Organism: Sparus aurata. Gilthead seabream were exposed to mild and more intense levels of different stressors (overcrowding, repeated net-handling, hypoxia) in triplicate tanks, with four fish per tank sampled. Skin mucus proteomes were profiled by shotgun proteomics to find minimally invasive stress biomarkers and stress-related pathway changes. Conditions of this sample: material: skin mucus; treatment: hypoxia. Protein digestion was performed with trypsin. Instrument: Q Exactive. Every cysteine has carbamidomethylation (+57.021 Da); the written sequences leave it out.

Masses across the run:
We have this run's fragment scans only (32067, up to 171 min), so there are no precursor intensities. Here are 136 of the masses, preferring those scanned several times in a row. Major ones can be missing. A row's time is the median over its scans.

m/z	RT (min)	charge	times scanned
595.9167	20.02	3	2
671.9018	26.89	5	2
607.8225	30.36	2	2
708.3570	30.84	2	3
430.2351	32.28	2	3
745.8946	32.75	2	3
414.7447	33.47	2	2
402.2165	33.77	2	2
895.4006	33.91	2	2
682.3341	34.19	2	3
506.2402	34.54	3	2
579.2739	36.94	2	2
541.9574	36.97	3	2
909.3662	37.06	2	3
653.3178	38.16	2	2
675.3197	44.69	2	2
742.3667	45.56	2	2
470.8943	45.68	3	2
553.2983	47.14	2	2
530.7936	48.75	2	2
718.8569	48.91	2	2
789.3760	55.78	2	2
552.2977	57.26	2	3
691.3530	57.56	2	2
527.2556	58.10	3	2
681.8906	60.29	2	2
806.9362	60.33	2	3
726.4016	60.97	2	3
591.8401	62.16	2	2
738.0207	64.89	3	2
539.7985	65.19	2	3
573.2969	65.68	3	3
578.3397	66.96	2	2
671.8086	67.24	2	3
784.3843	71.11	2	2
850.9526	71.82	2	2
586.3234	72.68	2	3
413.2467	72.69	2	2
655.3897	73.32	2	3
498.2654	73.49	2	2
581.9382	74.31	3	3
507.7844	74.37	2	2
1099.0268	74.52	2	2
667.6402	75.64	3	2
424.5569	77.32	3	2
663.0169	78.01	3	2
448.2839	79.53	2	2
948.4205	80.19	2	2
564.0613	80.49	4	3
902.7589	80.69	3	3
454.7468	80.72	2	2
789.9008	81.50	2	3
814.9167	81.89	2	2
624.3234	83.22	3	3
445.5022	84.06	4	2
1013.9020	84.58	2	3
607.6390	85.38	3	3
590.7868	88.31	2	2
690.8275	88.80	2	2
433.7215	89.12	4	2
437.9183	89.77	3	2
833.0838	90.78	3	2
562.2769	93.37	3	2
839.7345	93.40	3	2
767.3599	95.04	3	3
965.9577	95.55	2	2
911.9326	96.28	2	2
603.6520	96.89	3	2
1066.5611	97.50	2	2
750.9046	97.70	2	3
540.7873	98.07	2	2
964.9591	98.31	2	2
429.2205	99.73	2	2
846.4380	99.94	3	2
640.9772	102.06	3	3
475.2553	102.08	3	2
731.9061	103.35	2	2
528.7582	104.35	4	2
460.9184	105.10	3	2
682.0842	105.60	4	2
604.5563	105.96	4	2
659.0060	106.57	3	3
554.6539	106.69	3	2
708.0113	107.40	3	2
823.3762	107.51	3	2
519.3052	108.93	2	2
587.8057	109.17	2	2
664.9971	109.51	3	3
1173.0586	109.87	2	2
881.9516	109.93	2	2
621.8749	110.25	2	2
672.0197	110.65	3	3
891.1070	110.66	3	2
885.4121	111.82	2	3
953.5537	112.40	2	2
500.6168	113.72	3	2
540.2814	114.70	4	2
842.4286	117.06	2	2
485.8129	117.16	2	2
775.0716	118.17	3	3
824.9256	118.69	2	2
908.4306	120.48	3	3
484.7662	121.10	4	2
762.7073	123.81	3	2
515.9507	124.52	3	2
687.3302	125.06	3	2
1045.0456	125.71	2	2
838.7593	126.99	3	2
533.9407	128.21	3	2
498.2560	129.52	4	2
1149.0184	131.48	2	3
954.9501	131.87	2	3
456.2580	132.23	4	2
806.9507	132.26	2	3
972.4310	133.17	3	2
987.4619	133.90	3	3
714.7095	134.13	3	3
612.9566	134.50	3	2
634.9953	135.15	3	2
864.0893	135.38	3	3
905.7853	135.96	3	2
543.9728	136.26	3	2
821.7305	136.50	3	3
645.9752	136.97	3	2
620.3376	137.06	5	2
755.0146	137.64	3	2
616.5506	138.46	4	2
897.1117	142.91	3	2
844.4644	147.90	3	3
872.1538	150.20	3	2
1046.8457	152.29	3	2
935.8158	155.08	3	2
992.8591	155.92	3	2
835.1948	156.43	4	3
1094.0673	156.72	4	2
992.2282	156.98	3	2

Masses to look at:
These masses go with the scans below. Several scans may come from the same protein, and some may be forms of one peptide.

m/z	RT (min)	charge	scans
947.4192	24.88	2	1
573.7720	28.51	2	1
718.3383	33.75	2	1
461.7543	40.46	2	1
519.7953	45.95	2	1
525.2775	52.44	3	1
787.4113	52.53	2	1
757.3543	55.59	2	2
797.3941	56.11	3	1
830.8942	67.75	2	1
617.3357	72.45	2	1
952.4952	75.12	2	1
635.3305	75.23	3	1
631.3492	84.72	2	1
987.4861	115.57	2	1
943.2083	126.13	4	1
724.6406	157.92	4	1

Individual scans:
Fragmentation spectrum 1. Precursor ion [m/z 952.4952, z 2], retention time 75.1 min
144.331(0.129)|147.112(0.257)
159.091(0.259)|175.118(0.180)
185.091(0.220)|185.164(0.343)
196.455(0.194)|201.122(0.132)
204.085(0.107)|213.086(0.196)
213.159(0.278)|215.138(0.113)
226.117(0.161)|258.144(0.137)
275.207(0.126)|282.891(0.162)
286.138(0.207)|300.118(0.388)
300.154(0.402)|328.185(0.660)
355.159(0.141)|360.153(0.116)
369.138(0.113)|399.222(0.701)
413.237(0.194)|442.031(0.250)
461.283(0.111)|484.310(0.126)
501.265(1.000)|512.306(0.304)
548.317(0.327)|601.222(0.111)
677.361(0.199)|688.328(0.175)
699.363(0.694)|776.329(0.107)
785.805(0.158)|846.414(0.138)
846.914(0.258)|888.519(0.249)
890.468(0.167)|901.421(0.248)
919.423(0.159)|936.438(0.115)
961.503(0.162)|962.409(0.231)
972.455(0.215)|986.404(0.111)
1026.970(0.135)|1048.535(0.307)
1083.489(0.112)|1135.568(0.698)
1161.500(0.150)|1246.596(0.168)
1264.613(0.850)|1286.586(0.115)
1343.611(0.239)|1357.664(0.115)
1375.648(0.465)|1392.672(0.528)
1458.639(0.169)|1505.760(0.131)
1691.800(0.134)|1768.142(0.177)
Best hit: LVDALQESSANVESWKK
Estimated confidence: very strong
Peak identities: y11 (1264.61), b4 (399.22), y10 (1135.57), b3 (328.19), y12 (1392.67), y12-NH3 (1375.65), internal DAL (300.15), a2 (185.16), y4 (548.32), y9 (1048.54), b5 (512.31), b2 (213.16), Imm-W (159.09), y15++ iso1 (846.91), y1 (147.11), internal VDA (286.14), y5 (677.36), y12-NH3++ (688.33), y11-H2O (1246.60), y7 (890.47), y8 (961.50), y15++ (846.41), y15 (1691.80), y13 (1505.76), a5 (484.31), y2 (275.21), y3 (461.28)
Further peaks fit a co-eluting peptide: SPDFNGWQASDPTPQEK, charge 2, m/z 952.43; its peaks: b2 (185.09), b3 (300.12), y4 (501.27), y6 (699.36), y8 (901.42), y9 (972.46), y11 (1286.59), y12 (1343.61)

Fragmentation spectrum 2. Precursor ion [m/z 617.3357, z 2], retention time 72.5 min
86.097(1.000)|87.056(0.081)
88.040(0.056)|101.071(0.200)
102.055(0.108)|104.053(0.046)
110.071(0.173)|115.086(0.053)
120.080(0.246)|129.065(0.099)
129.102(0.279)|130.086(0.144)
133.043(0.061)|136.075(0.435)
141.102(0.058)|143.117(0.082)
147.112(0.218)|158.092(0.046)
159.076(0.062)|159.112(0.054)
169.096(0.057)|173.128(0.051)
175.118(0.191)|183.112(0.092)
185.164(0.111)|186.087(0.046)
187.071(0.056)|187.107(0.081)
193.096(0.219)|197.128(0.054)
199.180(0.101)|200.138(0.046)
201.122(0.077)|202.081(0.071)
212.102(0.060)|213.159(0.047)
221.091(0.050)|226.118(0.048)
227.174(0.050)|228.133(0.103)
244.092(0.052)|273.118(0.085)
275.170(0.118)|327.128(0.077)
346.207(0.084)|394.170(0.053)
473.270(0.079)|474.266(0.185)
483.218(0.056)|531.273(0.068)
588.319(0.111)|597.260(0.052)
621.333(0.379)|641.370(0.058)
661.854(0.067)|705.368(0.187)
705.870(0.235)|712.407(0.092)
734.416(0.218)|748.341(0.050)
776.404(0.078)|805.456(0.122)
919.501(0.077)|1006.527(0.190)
Best hit: GAVSNAIFGAAGAK
Estimated confidence: very strong
Peak identities: Imm-L/I (86.10), y7 (621.33), y1-H2O (129.10), Imm-F (120.08), y1 (147.11), y8 (734.42), a2 (101.07), y11 (1006.53), y6 (474.27), y1-NH3 (130.09), y9 (805.46), y3 (275.17), b3 (228.13), b2 (129.07), internal SNA (273.12), y4 (346.21), internal VS (187.11), Imm-N (87.06), y2-NH3 (201.12), y10 (919.50), internal SN (202.08), internal VS-H2O (169.10), b6-NH3 (483.22), internal VS-CO (159.11), internal NA-CO (158.09), internal NA (186.09), a3 (200.14)

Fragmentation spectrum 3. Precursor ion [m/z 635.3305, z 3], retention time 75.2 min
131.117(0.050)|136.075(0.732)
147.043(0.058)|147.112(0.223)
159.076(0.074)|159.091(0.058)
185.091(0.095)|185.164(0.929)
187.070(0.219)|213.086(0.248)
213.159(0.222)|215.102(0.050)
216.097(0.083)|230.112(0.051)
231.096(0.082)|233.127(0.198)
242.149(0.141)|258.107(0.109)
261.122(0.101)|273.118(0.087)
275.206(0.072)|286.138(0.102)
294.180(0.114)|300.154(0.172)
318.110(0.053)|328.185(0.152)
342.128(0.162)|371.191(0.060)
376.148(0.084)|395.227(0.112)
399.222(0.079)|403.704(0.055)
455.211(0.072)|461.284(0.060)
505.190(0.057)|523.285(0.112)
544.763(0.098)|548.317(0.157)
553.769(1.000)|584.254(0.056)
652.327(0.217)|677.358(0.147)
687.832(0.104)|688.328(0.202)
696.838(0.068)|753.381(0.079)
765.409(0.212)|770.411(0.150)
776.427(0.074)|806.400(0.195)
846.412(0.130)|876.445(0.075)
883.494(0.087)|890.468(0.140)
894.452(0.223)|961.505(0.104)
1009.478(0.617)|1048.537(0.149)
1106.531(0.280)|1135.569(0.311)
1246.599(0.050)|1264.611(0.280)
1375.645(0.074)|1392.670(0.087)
The same neutral mass as scan 1, in a different charge state and at about the same time. The peaks in common include scan 1's y5, y7, y8, y9, y10, y11, y12 and y15++.
Best hit: LVDALQESSANVESWKK
Estimated confidence: very strong
Peak identities: a2 (185.16), y10 (1135.57), y11 (1264.61), y1 (147.11), b2 (213.16), y12-NH3++ (688.33), internal DAL (300.15), y4 (548.32), b3 (328.19), y9 (1048.54), y5 (677.36), y7 (890.47), y15++ (846.41), y12-H2O++ (687.83), y8 (961.51), internal VDA (286.14), internal SAN (273.12), y12 (1392.67), y13++ (753.38), b4 (399.22), y12-NH3 (1375.65), y6 (776.43), y2 (275.21), y12++ (696.84), y3 (461.28), internal LQE (371.19), Imm-W (159.09), y11-H2O (1246.60)
Further peaks fit a co-eluting peptide: YPDELEQTFK, charge 2, m/z 635.30; its peaks: b2 (261.12), y2 (294.18), b3 (376.15), y3 (395.23), b4 (505.19), y4 (523.29), y5 (652.33), y6 (765.41), y7 (894.45), y8 (1009.48), y9 (1106.53)

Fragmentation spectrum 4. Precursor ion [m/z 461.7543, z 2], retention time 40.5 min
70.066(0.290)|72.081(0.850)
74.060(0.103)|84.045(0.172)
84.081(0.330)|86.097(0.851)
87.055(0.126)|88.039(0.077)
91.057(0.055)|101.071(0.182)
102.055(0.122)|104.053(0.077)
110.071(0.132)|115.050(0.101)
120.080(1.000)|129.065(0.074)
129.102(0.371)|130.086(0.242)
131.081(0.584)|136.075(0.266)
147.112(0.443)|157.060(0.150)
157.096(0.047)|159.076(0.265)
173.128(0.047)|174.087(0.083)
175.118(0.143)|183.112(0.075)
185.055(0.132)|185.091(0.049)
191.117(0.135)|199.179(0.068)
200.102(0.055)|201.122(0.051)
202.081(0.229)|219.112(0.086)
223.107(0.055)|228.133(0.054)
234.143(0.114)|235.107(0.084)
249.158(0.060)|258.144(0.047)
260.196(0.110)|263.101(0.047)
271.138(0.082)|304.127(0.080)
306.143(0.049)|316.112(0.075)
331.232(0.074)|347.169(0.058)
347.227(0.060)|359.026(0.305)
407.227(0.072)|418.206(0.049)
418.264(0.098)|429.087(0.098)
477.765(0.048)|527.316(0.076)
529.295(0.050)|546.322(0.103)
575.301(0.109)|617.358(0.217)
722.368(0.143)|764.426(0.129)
Best hit: SAFAQALSK
Estimated confidence: very strong
Peak identities: Imm-F (120.08), Imm-L/I (86.10), a2 (131.08), y1 (147.11), y1-H2O (129.10), Imm-K-NH3 (84.08), b2 (159.08), y1-NH3 (130.09), y6 (617.36), Imm-Q (101.07), Imm-Q-NH3 (84.05), internal AF-CO (191.12), y7 (764.43), y2 (234.14), y5 (546.32), y4 (418.26), internal AF (219.11), internal AQA (271.14), y3 (347.23), internal FAQ (347.17), internal AQ (200.10), y4-NH3++ (201.12), y5-NH3 (529.30), b3 (306.14), internal AFAQ (418.21)

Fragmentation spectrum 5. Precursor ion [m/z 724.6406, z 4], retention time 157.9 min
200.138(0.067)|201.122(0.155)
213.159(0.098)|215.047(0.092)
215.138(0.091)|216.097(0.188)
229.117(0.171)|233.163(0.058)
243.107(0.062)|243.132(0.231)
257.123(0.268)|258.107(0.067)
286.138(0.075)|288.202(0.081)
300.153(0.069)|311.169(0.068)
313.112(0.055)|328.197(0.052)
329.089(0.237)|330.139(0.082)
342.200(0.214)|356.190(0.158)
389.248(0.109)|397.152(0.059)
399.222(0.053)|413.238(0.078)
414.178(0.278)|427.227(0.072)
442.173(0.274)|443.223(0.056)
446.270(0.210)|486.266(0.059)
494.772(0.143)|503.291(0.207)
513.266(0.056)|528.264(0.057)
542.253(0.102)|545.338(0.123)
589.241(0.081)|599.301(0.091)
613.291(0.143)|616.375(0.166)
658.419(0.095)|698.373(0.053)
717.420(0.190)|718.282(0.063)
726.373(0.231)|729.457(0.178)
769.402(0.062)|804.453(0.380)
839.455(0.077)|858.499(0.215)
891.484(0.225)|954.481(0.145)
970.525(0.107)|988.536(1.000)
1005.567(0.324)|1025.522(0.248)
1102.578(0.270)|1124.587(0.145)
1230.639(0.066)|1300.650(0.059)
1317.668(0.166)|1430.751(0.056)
Best hit: AGQVADAILDAVIEVLSQNPSSTLNTIR
Estimated confidence: very strong
Peak identities: y9 (988.54), y7 (804.45), y10 (1102.58), b3 (257.12), b11 (1025.52), internal IE (243.13), b8 (726.37), y8 (891.48), internal ILD (342.20), y4 (503.29), y6 (717.42), internal SQ (216.10), internal LD (229.12), y5 (616.38), y12 (1317.67), b4 (356.19), internal LS (201.12), b10 (954.48), b12 (1124.59), y9++ (494.77), b7 (613.29), y3 (389.25), y9-H2O (970.53), b6 (542.25), internal VI (213.16), internal TL (215.14), internal SQN (330.14), y2 (288.20), internal DAIL (413.24), b9 (839.46), internal VAD (286.14), b5 (427.23), internal DAI (300.15), internal ADA (258.11), y11 (1230.64), internal QN (243.11), y4-NH3 (486.27), y12-NH3 (1300.65), y13 (1430.75), internal LSQN (443.22), internal LDAV (399.22), a4 (328.20)

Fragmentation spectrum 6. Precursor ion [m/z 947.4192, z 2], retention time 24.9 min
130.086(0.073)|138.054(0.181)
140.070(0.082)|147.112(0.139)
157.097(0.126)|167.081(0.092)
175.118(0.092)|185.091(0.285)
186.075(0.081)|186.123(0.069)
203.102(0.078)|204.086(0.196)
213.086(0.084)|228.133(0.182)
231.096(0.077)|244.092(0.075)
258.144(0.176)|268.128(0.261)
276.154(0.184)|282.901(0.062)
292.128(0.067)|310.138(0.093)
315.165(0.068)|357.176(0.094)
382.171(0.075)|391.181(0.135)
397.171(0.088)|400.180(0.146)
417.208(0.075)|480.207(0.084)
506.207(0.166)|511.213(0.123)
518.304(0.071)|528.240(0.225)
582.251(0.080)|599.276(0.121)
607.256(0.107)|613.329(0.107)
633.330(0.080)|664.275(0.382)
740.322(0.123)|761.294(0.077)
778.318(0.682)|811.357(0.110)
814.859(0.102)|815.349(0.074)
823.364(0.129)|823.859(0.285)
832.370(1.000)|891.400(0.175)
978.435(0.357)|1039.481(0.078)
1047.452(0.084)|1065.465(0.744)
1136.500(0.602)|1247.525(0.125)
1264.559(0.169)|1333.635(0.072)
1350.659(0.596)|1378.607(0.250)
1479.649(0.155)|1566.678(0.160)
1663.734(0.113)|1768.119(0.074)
Best hit: ETPSTNQASSINGTDDEK
Estimated confidence: very strong
Peak identities: y16++ (832.37), y10 (1065.47), y7 (778.32), y11 (1136.50), y6 (664.28), y9 (978.44), internal PS (185.09), y16-NH3++ (823.86), y13 (1378.61), internal PSTNQ (528.24), y2 (276.15), y2-H2O (258.14), y8 (891.40), y12 (1264.56), y4 (506.21), y15 (1566.68), y14 (1479.65), internal PSTN (400.18), y1 (147.11), y3 (391.18), y16-H2O++ (823.36), internal PS-CO (157.10), y12-NH3 (1247.53), y14++ (740.32), internal PSTNQA (599.28), y16 (1663.73), b8-H2O (811.36), y5 (607.26), b3-H2O (310.14), internal PS-H2O (167.08), b4-H2O (397.17), y10-H2O (1047.45), b2-H2O (213.09), a2 (203.10), y7-NH3 (761.29), b2 (231.10), y1-NH3 (130.09), internal SIN (315.17)
Further peaks fit a co-eluting peptide: INEGKPTLYQDDTNKR, charge 2, m/z 946.48; its peaks: y1 (175.12), b2 (228.13), b3 (357.18), y4 (518.30), y5 (633.33), y8 (1039.48), y11 (1350.66)

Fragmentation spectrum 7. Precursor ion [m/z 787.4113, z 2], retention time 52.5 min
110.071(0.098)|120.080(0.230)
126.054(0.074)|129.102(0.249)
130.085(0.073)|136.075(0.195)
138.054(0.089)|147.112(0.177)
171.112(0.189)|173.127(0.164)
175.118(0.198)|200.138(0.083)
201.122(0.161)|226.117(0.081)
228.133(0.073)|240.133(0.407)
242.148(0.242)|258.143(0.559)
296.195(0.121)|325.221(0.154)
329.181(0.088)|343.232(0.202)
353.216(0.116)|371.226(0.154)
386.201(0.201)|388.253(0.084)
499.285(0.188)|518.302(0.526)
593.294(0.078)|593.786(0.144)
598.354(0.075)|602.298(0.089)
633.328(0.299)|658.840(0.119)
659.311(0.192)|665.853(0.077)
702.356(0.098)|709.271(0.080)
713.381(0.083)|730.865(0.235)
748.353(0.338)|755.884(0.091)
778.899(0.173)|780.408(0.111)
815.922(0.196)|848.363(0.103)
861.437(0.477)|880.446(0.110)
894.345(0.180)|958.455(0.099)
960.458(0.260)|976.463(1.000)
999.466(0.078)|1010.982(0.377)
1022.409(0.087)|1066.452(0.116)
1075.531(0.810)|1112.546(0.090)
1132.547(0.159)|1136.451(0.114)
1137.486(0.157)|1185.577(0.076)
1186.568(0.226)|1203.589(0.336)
Best hit: IGSLQVDIDDSRQK
Estimated confidence: very strong
Peak identities: y8 (976.46), y9 (1075.53), b3 (258.14), y4 (518.30), y7 (861.44), b3-H2O (240.13), y6 (748.35), y10 (1203.59), y5 (633.33), y1-H2O (129.10), internal LQ (242.15), y13++ (730.87), y10-NH3 (1186.57), a4 (343.23), internal GSLQ (386.20), b2 (171.11), b5 (499.29), y1 (147.11), parent-NH3++ (778.90), internal SL-CO (173.13), internal SL (201.12), b4 (371.23), y10-NH3++ (593.79), y11++ (658.84), b4-H2O (353.22), y8-H2O (958.46), y12++ (702.36), y10++ (602.30), internal SLQ (329.18), internal QV-CO (200.14), b7 (713.38), y10-H2O++ (593.29), y10-H2O (1185.58), b6 (598.35), y1-NH3 (130.09), internal QV (228.13)
Further peaks fit a co-eluting peptide: MVRPNQDGTLIASCSNDQTVR, charge 3, m/z 788.05; its peaks: y1 (175.12), b9 (999.47), y9 (1066.45), b10 (1112.55), y10 (1137.49)

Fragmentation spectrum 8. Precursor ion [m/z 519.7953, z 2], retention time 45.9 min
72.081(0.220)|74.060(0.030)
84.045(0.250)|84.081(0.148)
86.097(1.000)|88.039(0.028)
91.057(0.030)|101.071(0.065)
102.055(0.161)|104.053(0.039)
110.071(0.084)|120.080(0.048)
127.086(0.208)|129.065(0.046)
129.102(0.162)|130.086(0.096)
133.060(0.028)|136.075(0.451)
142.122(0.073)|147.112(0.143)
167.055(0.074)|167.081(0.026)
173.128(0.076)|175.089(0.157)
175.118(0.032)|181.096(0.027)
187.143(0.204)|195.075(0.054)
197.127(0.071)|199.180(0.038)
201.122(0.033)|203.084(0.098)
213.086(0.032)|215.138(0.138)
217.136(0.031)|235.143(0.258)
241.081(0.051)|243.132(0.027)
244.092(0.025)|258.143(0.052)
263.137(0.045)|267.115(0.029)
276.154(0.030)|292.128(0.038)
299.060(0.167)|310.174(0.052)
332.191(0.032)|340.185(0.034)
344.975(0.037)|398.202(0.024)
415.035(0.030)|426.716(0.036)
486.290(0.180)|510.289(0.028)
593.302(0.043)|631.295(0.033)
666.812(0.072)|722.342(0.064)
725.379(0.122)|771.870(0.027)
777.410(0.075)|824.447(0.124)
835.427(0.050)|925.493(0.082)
Best hit: ITVSQSIYK
Estimated confidence: very strong
Peak identities: Imm-L/I (86.10), Imm-Y (136.08), Imm-Q-NH3 (84.05), Imm-V (72.08), a2 (187.14), y1-H2O (129.10), Imm-K-NH3 (84.08), y1 (147.11), b2 (215.14), y7 (824.45), y6 (725.38), y1-NH3 (130.09), y8 (925.49), internal TV-CO (173.13), b2-H2O (197.13), Imm-Q (101.07), y2 (310.17), internal TV (201.12), Imm-T (74.06), y4 (510.29)

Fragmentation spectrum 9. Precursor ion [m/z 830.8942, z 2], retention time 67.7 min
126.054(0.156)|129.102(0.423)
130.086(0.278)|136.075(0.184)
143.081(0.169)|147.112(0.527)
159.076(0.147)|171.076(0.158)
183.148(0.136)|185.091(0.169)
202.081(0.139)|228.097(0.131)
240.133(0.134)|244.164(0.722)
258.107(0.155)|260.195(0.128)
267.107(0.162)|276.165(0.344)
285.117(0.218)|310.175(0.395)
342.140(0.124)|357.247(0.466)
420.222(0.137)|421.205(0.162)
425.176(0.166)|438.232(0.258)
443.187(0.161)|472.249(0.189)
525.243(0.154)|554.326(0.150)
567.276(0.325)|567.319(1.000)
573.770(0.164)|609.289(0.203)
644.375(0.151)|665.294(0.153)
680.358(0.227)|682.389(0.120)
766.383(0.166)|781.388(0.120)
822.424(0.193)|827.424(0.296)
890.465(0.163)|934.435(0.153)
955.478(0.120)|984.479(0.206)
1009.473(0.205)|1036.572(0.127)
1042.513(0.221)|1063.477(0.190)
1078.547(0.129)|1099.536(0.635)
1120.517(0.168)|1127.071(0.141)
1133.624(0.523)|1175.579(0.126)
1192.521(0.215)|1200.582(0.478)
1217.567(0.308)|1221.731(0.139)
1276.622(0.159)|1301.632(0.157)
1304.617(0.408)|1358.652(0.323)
Best hit: GGSTGTTGSQFLEQYK
Estimated confidence: very strong
Peak identities: y9 (1099.54), y1 (147.11), y10 (1200.58), y1-H2O (129.10), y2 (310.18), y4 (567.28), y12 (1358.65), y6 (827.42), y1-NH3 (130.09), y3 (438.23), y5 (680.36), y8 (1042.51), b4-H2O (285.12), Imm-Y (136.08), y3-NH3 (421.21), b6-H2O (443.19), y11 (1301.63), b3 (202.08), y3-H2O (420.22), b5-H2O (342.14), y7 (955.48)
Further peaks fit a co-eluting peptide: AAPPPSYAPAPMHAPPSAVGAPAAAPK, charge 3, m/z 831.43; its peaks: b2 (143.08), b3 (240.13), y2 (244.16), y6 (554.33), y8 (682.39), y12 (1036.57), y13 (1133.62)

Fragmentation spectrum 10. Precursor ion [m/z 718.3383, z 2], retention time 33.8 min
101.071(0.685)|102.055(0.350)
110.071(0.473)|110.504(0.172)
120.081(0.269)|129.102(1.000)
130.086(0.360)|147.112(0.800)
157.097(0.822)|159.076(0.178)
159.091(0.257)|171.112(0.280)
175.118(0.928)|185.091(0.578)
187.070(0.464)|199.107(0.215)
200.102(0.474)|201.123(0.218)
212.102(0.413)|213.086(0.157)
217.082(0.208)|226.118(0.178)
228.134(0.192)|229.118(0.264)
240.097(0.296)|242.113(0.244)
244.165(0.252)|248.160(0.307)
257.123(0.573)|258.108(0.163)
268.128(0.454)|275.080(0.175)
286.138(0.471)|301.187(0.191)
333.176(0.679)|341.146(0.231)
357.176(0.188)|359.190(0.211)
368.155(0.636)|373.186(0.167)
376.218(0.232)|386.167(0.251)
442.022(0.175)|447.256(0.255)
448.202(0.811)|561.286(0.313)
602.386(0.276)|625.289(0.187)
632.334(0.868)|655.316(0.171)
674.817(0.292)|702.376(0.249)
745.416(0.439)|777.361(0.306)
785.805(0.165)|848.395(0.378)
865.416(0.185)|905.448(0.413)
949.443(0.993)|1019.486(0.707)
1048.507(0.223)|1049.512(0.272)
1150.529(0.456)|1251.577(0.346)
Best hit: SPTMNCLGQAQTK
Estimated confidence: very strong
Peak identities: y1-H2O (129.10), y6 (632.33), a2 (157.10), y1 (147.11), y9 (1019.49), Imm-Q (101.07), b2 (185.09), internal GQA (257.12), b3 (286.14), y10 (1150.53), b3-H2O (268.13), y7 (745.42), y8 (905.45), y1-NH3 (130.09), y11 (1251.58), y2 (248.16), y12++ (674.82), y4 (447.26), y3 (376.22), y3-NH3 (359.19)

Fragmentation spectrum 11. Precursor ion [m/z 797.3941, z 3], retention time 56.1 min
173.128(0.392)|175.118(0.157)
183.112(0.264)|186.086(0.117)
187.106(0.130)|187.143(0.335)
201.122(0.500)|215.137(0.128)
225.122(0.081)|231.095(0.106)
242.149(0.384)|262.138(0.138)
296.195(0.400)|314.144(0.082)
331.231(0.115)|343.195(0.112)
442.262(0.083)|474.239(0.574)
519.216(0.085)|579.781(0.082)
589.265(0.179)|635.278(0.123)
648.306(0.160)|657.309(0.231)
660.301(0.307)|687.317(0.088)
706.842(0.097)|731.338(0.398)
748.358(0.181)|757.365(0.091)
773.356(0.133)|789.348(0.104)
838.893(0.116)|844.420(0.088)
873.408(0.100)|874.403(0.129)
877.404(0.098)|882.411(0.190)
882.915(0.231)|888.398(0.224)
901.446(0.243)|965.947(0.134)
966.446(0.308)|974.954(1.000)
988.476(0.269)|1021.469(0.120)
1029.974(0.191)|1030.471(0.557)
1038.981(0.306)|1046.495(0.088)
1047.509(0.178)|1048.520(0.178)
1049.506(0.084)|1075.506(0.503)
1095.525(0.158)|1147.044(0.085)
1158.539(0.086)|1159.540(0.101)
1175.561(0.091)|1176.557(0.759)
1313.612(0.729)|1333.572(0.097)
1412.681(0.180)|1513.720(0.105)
Best hit: VTIQGQSYTVHTSSGLAADNQGR
Estimated confidence: very strong
Peak identities: y19++ (974.95), y12 (1176.56), y13 (1313.61), y4 (474.24), y20-NH3++ (1030.47), y11 (1075.51), b2 (201.12), b3-H2O (296.20), y7 (731.34), a2 (173.13), internal IQ (242.15), internal TI-CO (187.14), y19-NH3++ (966.45), y6 (660.30), y20++ (1038.98), y10 (988.48), b2-H2O (183.11), y9 (901.45), y13++ (657.31), y17++ iso1 (882.92), y20-H2O++ (1029.97), y17++ (882.41), y15-H2O++ (748.36), y14 (1412.68), y5 (589.27), y13-H2O++ (648.31), y21++ (1095.53), y1 (175.12), y19-H2O++ (965.95), internal TI (215.14), internal QG (186.09), y16++ (838.89), internal TIQ (343.20), y15 (1513.72), y12-H2O iso1 (1159.54), y17-H2O++ (873.41), y14++ (706.84), y15++ (757.37), y8 (844.42), y12-H2O (1158.54), b4 (442.26), y12-H2O++ (579.78), internal QGQ (314.14)

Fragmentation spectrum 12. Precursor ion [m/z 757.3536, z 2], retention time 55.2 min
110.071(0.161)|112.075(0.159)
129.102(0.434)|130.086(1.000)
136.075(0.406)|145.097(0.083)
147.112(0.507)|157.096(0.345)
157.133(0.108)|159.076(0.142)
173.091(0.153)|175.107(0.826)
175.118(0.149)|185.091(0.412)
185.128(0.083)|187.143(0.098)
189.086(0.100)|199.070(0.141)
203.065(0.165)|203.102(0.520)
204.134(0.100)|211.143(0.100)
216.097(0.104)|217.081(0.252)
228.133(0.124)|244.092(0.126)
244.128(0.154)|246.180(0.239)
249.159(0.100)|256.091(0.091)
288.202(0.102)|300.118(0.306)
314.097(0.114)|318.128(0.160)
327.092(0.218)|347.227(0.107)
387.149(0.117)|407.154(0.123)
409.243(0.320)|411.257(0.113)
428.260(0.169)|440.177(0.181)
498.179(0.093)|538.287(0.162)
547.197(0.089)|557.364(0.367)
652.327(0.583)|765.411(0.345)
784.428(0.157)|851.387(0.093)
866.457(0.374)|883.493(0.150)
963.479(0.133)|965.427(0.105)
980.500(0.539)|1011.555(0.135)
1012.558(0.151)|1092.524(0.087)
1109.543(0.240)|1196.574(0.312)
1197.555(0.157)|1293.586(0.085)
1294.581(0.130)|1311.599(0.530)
Best hit: TTDSENTINEYVK
Estimated confidence: very strong
Peak identities: y1-NH3 (130.09), a2 (175.11), y5 (652.33), y8 (980.50), y11 (1311.60), b2 (203.10), y1 (147.11), y1-H2O (129.10), b2-H2O (185.09), Imm-Y (136.08), y7 (866.46), y6 (765.41), y3 (409.24), y10 (1196.57), b3-H2O (300.12), internal TD (217.08), y9 (1109.54), y2 (246.18), internal DS (203.07), y4 (538.29), b3 (318.13), internal TD-H2O (199.07), y8-NH3 (963.48), y11-NH3 (1294.58), internal EN (244.09), internal IN (228.13), internal NEY (407.15), b4-H2O (387.15), internal NT (216.10), internal TD-CO (189.09), y9-NH3 (1092.52), y11-H2O (1293.59)
Further peaks fit a co-eluting peptide: TAAASVQVQVEPVGR, charge 2, m/z 756.41; its peaks: b2 (173.09), y1 (175.12), b3 (244.13), y4 (428.26), y7 (784.43), y8 (883.49), y9 (1011.56)

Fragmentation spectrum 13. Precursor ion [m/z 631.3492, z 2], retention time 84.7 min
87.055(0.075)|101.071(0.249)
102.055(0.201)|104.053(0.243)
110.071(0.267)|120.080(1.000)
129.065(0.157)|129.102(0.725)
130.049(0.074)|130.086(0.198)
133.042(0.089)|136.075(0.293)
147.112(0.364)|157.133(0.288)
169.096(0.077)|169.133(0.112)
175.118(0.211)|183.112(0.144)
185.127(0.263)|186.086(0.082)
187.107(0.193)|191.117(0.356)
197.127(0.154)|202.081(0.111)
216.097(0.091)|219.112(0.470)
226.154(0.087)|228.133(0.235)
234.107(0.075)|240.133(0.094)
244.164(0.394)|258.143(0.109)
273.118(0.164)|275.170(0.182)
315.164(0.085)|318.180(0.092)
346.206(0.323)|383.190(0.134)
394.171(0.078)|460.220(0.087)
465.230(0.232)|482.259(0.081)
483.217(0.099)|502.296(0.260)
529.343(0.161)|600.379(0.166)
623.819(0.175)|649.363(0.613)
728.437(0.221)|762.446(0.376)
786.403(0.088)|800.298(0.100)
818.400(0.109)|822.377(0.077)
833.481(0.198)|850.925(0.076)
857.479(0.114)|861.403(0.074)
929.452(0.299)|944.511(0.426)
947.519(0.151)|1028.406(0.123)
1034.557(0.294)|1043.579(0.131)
Best hit: GAVSNAIFGVAGAK
Estimated confidence: very strong
Peak identities: Imm-F (120.08), y1-H2O (129.10), y7 (649.36), y8 (762.45), y1 (147.11), y4 (346.21), y11 (1034.56), y6 (502.30), a2 (101.07), b3 (228.13), y1-NH3 (130.09), y9 (833.48), y3 (275.17), internal SNA (273.12), b2 (129.07), y10 (947.52), y3-NH3 (258.14), b6-NH3 (483.22), internal IFG (318.18), b4 (315.16), Imm-N (87.06)

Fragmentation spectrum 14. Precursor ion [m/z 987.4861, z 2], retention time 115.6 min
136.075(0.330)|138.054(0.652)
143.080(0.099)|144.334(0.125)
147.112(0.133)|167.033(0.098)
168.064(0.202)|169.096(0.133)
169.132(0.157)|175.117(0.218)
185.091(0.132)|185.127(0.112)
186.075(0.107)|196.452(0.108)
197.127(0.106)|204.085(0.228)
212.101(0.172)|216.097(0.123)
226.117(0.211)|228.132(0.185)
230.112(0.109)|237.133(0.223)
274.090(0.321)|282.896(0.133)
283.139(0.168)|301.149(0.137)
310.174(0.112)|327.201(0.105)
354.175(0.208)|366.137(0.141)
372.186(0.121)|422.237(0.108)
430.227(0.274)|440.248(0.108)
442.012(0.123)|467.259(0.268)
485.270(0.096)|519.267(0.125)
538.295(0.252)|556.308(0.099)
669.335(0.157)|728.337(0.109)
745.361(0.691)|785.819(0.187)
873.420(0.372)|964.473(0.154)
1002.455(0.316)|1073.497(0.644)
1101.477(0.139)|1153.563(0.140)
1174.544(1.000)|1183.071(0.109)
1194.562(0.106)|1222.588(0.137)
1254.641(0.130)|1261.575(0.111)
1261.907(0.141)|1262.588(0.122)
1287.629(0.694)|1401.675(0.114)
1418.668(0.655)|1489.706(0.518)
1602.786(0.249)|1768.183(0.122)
Best hit: AAAGTLAMLTAEQPELCAR
Estimated confidence: strong
Peak identities: y10 (1174.54), y11 (1287.63), y6 (745.36), y12 (1418.67), y9 (1073.50), y13 (1489.71), y7 (873.42), y8 (1002.46), b6-H2O (467.26), b7-H2O (538.30), y14 (1602.79), y1 (175.12), internal QP (226.12), b5-H2O (354.18), internal AGT-H2O (212.10), b8-H2O (669.34), internal AAGT (301.15), y4 (519.27), b5 (372.19), internal LA (185.13), y6-NH3 (728.34), internal AGT (230.11), b7 (556.31), b2 (143.08), b6 (485.27)

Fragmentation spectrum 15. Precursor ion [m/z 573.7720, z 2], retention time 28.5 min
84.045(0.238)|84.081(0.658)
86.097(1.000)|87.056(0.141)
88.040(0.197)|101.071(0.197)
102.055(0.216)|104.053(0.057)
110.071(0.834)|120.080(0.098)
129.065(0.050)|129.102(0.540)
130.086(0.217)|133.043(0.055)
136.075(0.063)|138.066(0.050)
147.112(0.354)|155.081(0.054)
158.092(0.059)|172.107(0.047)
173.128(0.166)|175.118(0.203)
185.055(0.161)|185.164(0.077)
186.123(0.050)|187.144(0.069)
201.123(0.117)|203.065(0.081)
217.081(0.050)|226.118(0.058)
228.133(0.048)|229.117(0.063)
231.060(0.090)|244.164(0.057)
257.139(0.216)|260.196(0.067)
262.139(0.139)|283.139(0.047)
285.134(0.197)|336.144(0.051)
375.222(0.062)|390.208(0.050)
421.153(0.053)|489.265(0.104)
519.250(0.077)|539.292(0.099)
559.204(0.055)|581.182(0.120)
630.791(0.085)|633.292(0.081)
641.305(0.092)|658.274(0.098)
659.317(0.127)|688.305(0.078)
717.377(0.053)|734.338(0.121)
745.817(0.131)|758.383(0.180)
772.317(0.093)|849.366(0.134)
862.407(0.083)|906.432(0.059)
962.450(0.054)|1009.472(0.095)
Best hit: HFCNVNLDK
Estimated confidence: very strong
Peak identities: Imm-L/I (86.10), Imm-H (110.07), Imm-K-NH3 (84.08), y1-H2O (129.10), y1 (147.11), y1-NH3 (130.09), a2 (257.14), b2 (285.13), Imm-D (88.04), Imm-N (87.06), y2 (262.14), y4 (489.27), Imm-F (120.08), b5 (658.27), y8 (1009.47), b6 (772.32), y7 (862.41), y3 (375.22), Imm-C(cam) (133.04), b4 (559.20)

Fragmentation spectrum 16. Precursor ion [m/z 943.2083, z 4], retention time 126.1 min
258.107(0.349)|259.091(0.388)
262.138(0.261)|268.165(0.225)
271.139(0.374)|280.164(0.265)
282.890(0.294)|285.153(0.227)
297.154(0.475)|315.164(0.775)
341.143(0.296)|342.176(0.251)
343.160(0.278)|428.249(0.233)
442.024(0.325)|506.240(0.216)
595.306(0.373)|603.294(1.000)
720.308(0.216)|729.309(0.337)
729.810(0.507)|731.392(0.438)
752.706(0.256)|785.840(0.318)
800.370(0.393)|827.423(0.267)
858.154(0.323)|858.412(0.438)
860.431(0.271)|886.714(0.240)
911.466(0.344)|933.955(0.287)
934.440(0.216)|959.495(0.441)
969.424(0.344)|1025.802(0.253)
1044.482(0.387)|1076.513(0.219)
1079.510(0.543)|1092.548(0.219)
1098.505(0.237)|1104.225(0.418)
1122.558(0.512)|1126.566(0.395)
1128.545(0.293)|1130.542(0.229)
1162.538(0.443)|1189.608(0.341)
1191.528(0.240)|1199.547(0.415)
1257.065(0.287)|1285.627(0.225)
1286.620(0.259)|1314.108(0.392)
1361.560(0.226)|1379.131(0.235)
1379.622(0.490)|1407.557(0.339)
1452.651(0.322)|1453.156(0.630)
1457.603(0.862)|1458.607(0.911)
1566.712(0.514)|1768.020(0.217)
Best hit: AAAAGPSLGGLFMIDTRPGEEADEQYYVEKPTEEK
Estimated confidence: strong
Peak identities: y5 (603.29), internal SLGG (315.16), y24++ iso1 (1453.16), y9 (1122.56), y23++ iso1 (1379.62), internal AAGP (297.15), y31+++ (1162.54), y8 (959.50), y6 (731.39), y20++ (1199.55), b13-H2O (1126.57), y27+++ (1044.48), internal AAAG (271.14), y24++ (1452.65), y21++ (1257.07), y7 (860.43), y10 iso1 (1286.62), b5 (342.18), y23++ (1379.13), b4 (285.15), y10 (1285.63), y4 (506.24)

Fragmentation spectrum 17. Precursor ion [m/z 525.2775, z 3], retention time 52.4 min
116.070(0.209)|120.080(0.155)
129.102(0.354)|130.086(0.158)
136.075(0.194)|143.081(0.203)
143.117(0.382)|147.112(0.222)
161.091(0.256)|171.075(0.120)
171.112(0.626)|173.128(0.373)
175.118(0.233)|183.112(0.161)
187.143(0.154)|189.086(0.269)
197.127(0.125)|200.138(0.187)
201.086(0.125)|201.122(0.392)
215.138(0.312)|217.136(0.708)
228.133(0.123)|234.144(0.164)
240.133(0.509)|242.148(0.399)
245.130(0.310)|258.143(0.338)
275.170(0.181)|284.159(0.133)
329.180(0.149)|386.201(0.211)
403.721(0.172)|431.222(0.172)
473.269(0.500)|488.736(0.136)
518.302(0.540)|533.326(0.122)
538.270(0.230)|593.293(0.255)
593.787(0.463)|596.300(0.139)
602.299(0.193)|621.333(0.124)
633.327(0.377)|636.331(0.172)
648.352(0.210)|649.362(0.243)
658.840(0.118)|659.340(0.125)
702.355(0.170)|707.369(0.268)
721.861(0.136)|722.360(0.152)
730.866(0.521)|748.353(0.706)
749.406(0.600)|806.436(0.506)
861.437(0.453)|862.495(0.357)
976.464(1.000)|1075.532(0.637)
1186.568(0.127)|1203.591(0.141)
Same neutral mass as scan 7, in a different charge state and at about the same time. Shared peaks include scan 7's y7, y8, y9, y10, y10++, y11++, y12++ and y13++.
Best hit: IGSLQVDIDDSRQK
Estimated confidence: very strong
Peak identities: y8 (976.46), y6 (748.35), y9 (1075.53), b2 (171.11), y4 (518.30), y13++ (730.87), b3-H2O (240.13), y10-NH3++ (593.79), y7 (861.44), internal LQ (242.15), internal SL (201.12), a2 (143.12), y5 (633.33), internal SL-CO (173.13), y1-H2O (129.10), b3 (258.14), y10-H2O++ (593.29), y9++ (538.27), y1 (147.11), internal GSLQ (386.20), y10++ (602.30), internal QV-CO (200.14), y2 (275.17), y7++ (431.22), y12++ (702.36), internal SL-H2O (183.11), y1-NH3 (130.09), y13-NH3++ (722.36), internal SLQ (329.18), y10 (1203.59), y13-H2O++ (721.86), y8++ (488.74), y10-NH3 (1186.57), y11++ iso1 (659.34), internal QV (228.13), y11++ (658.84)

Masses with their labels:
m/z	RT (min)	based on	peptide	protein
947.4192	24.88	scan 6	ETPSTNQASSINGTDDEK	HOMER2
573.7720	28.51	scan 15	HFCNVNLDK	parp14rs1
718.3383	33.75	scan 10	SPTMNCLGQAQTK	parp14rs1
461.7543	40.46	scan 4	SAFAQALSK	parp14rs1
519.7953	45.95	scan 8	ITVSQSIYK	parp14rs1
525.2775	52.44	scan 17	IGSLQVDIDDSRQK	HOMER2
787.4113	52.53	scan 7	IGSLQVDIDDSRQK	HOMER2
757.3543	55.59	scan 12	TTDSENTINEYVK	Thyroxine-binding globulin (A0A671VW10)
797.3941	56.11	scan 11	VTIQGQSYTVHTSSGLAADNQGR	parp14rs1
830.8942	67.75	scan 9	GGSTGTTGSQFLEQYK	UBAP2L
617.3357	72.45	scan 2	GAVSNAIFGAAGAK	parp14rs1
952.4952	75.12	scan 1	LVDALQESSANVESWKK	HOMER2
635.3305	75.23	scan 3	LVDALQESSANVESWKK	HOMER2
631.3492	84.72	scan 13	GAVSNAIFGVAGAK	a variant or close relative of parp14rs1
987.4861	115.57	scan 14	AAAGTLAMLTAEQPELCAR	UNC45A
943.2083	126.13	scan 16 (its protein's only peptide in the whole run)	AAAAGPSLGGLFMIDTRPGEEADEQYYVEKPTEEK	dnttip2 (rests on one peptide)
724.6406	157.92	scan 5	AGQVADAILDAVIEVLSQNPSSTLNTIR	parp14rs1

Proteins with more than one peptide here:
- Scans 1, 3, 6, 7 and 17: 3 peptides of Homer scaffold protein 2 (HOMER2, A0A671Y710). These scans cover residues 146-163, 209-225 and 317-330 of its 366 residues.
- Scans 2, 4, 5, 8, 10, 11, 13 and 15: 8 peptides of Poly [ADP-ribose] polymerase (parp14rs1, A0A671VZ19) or of its close relatives.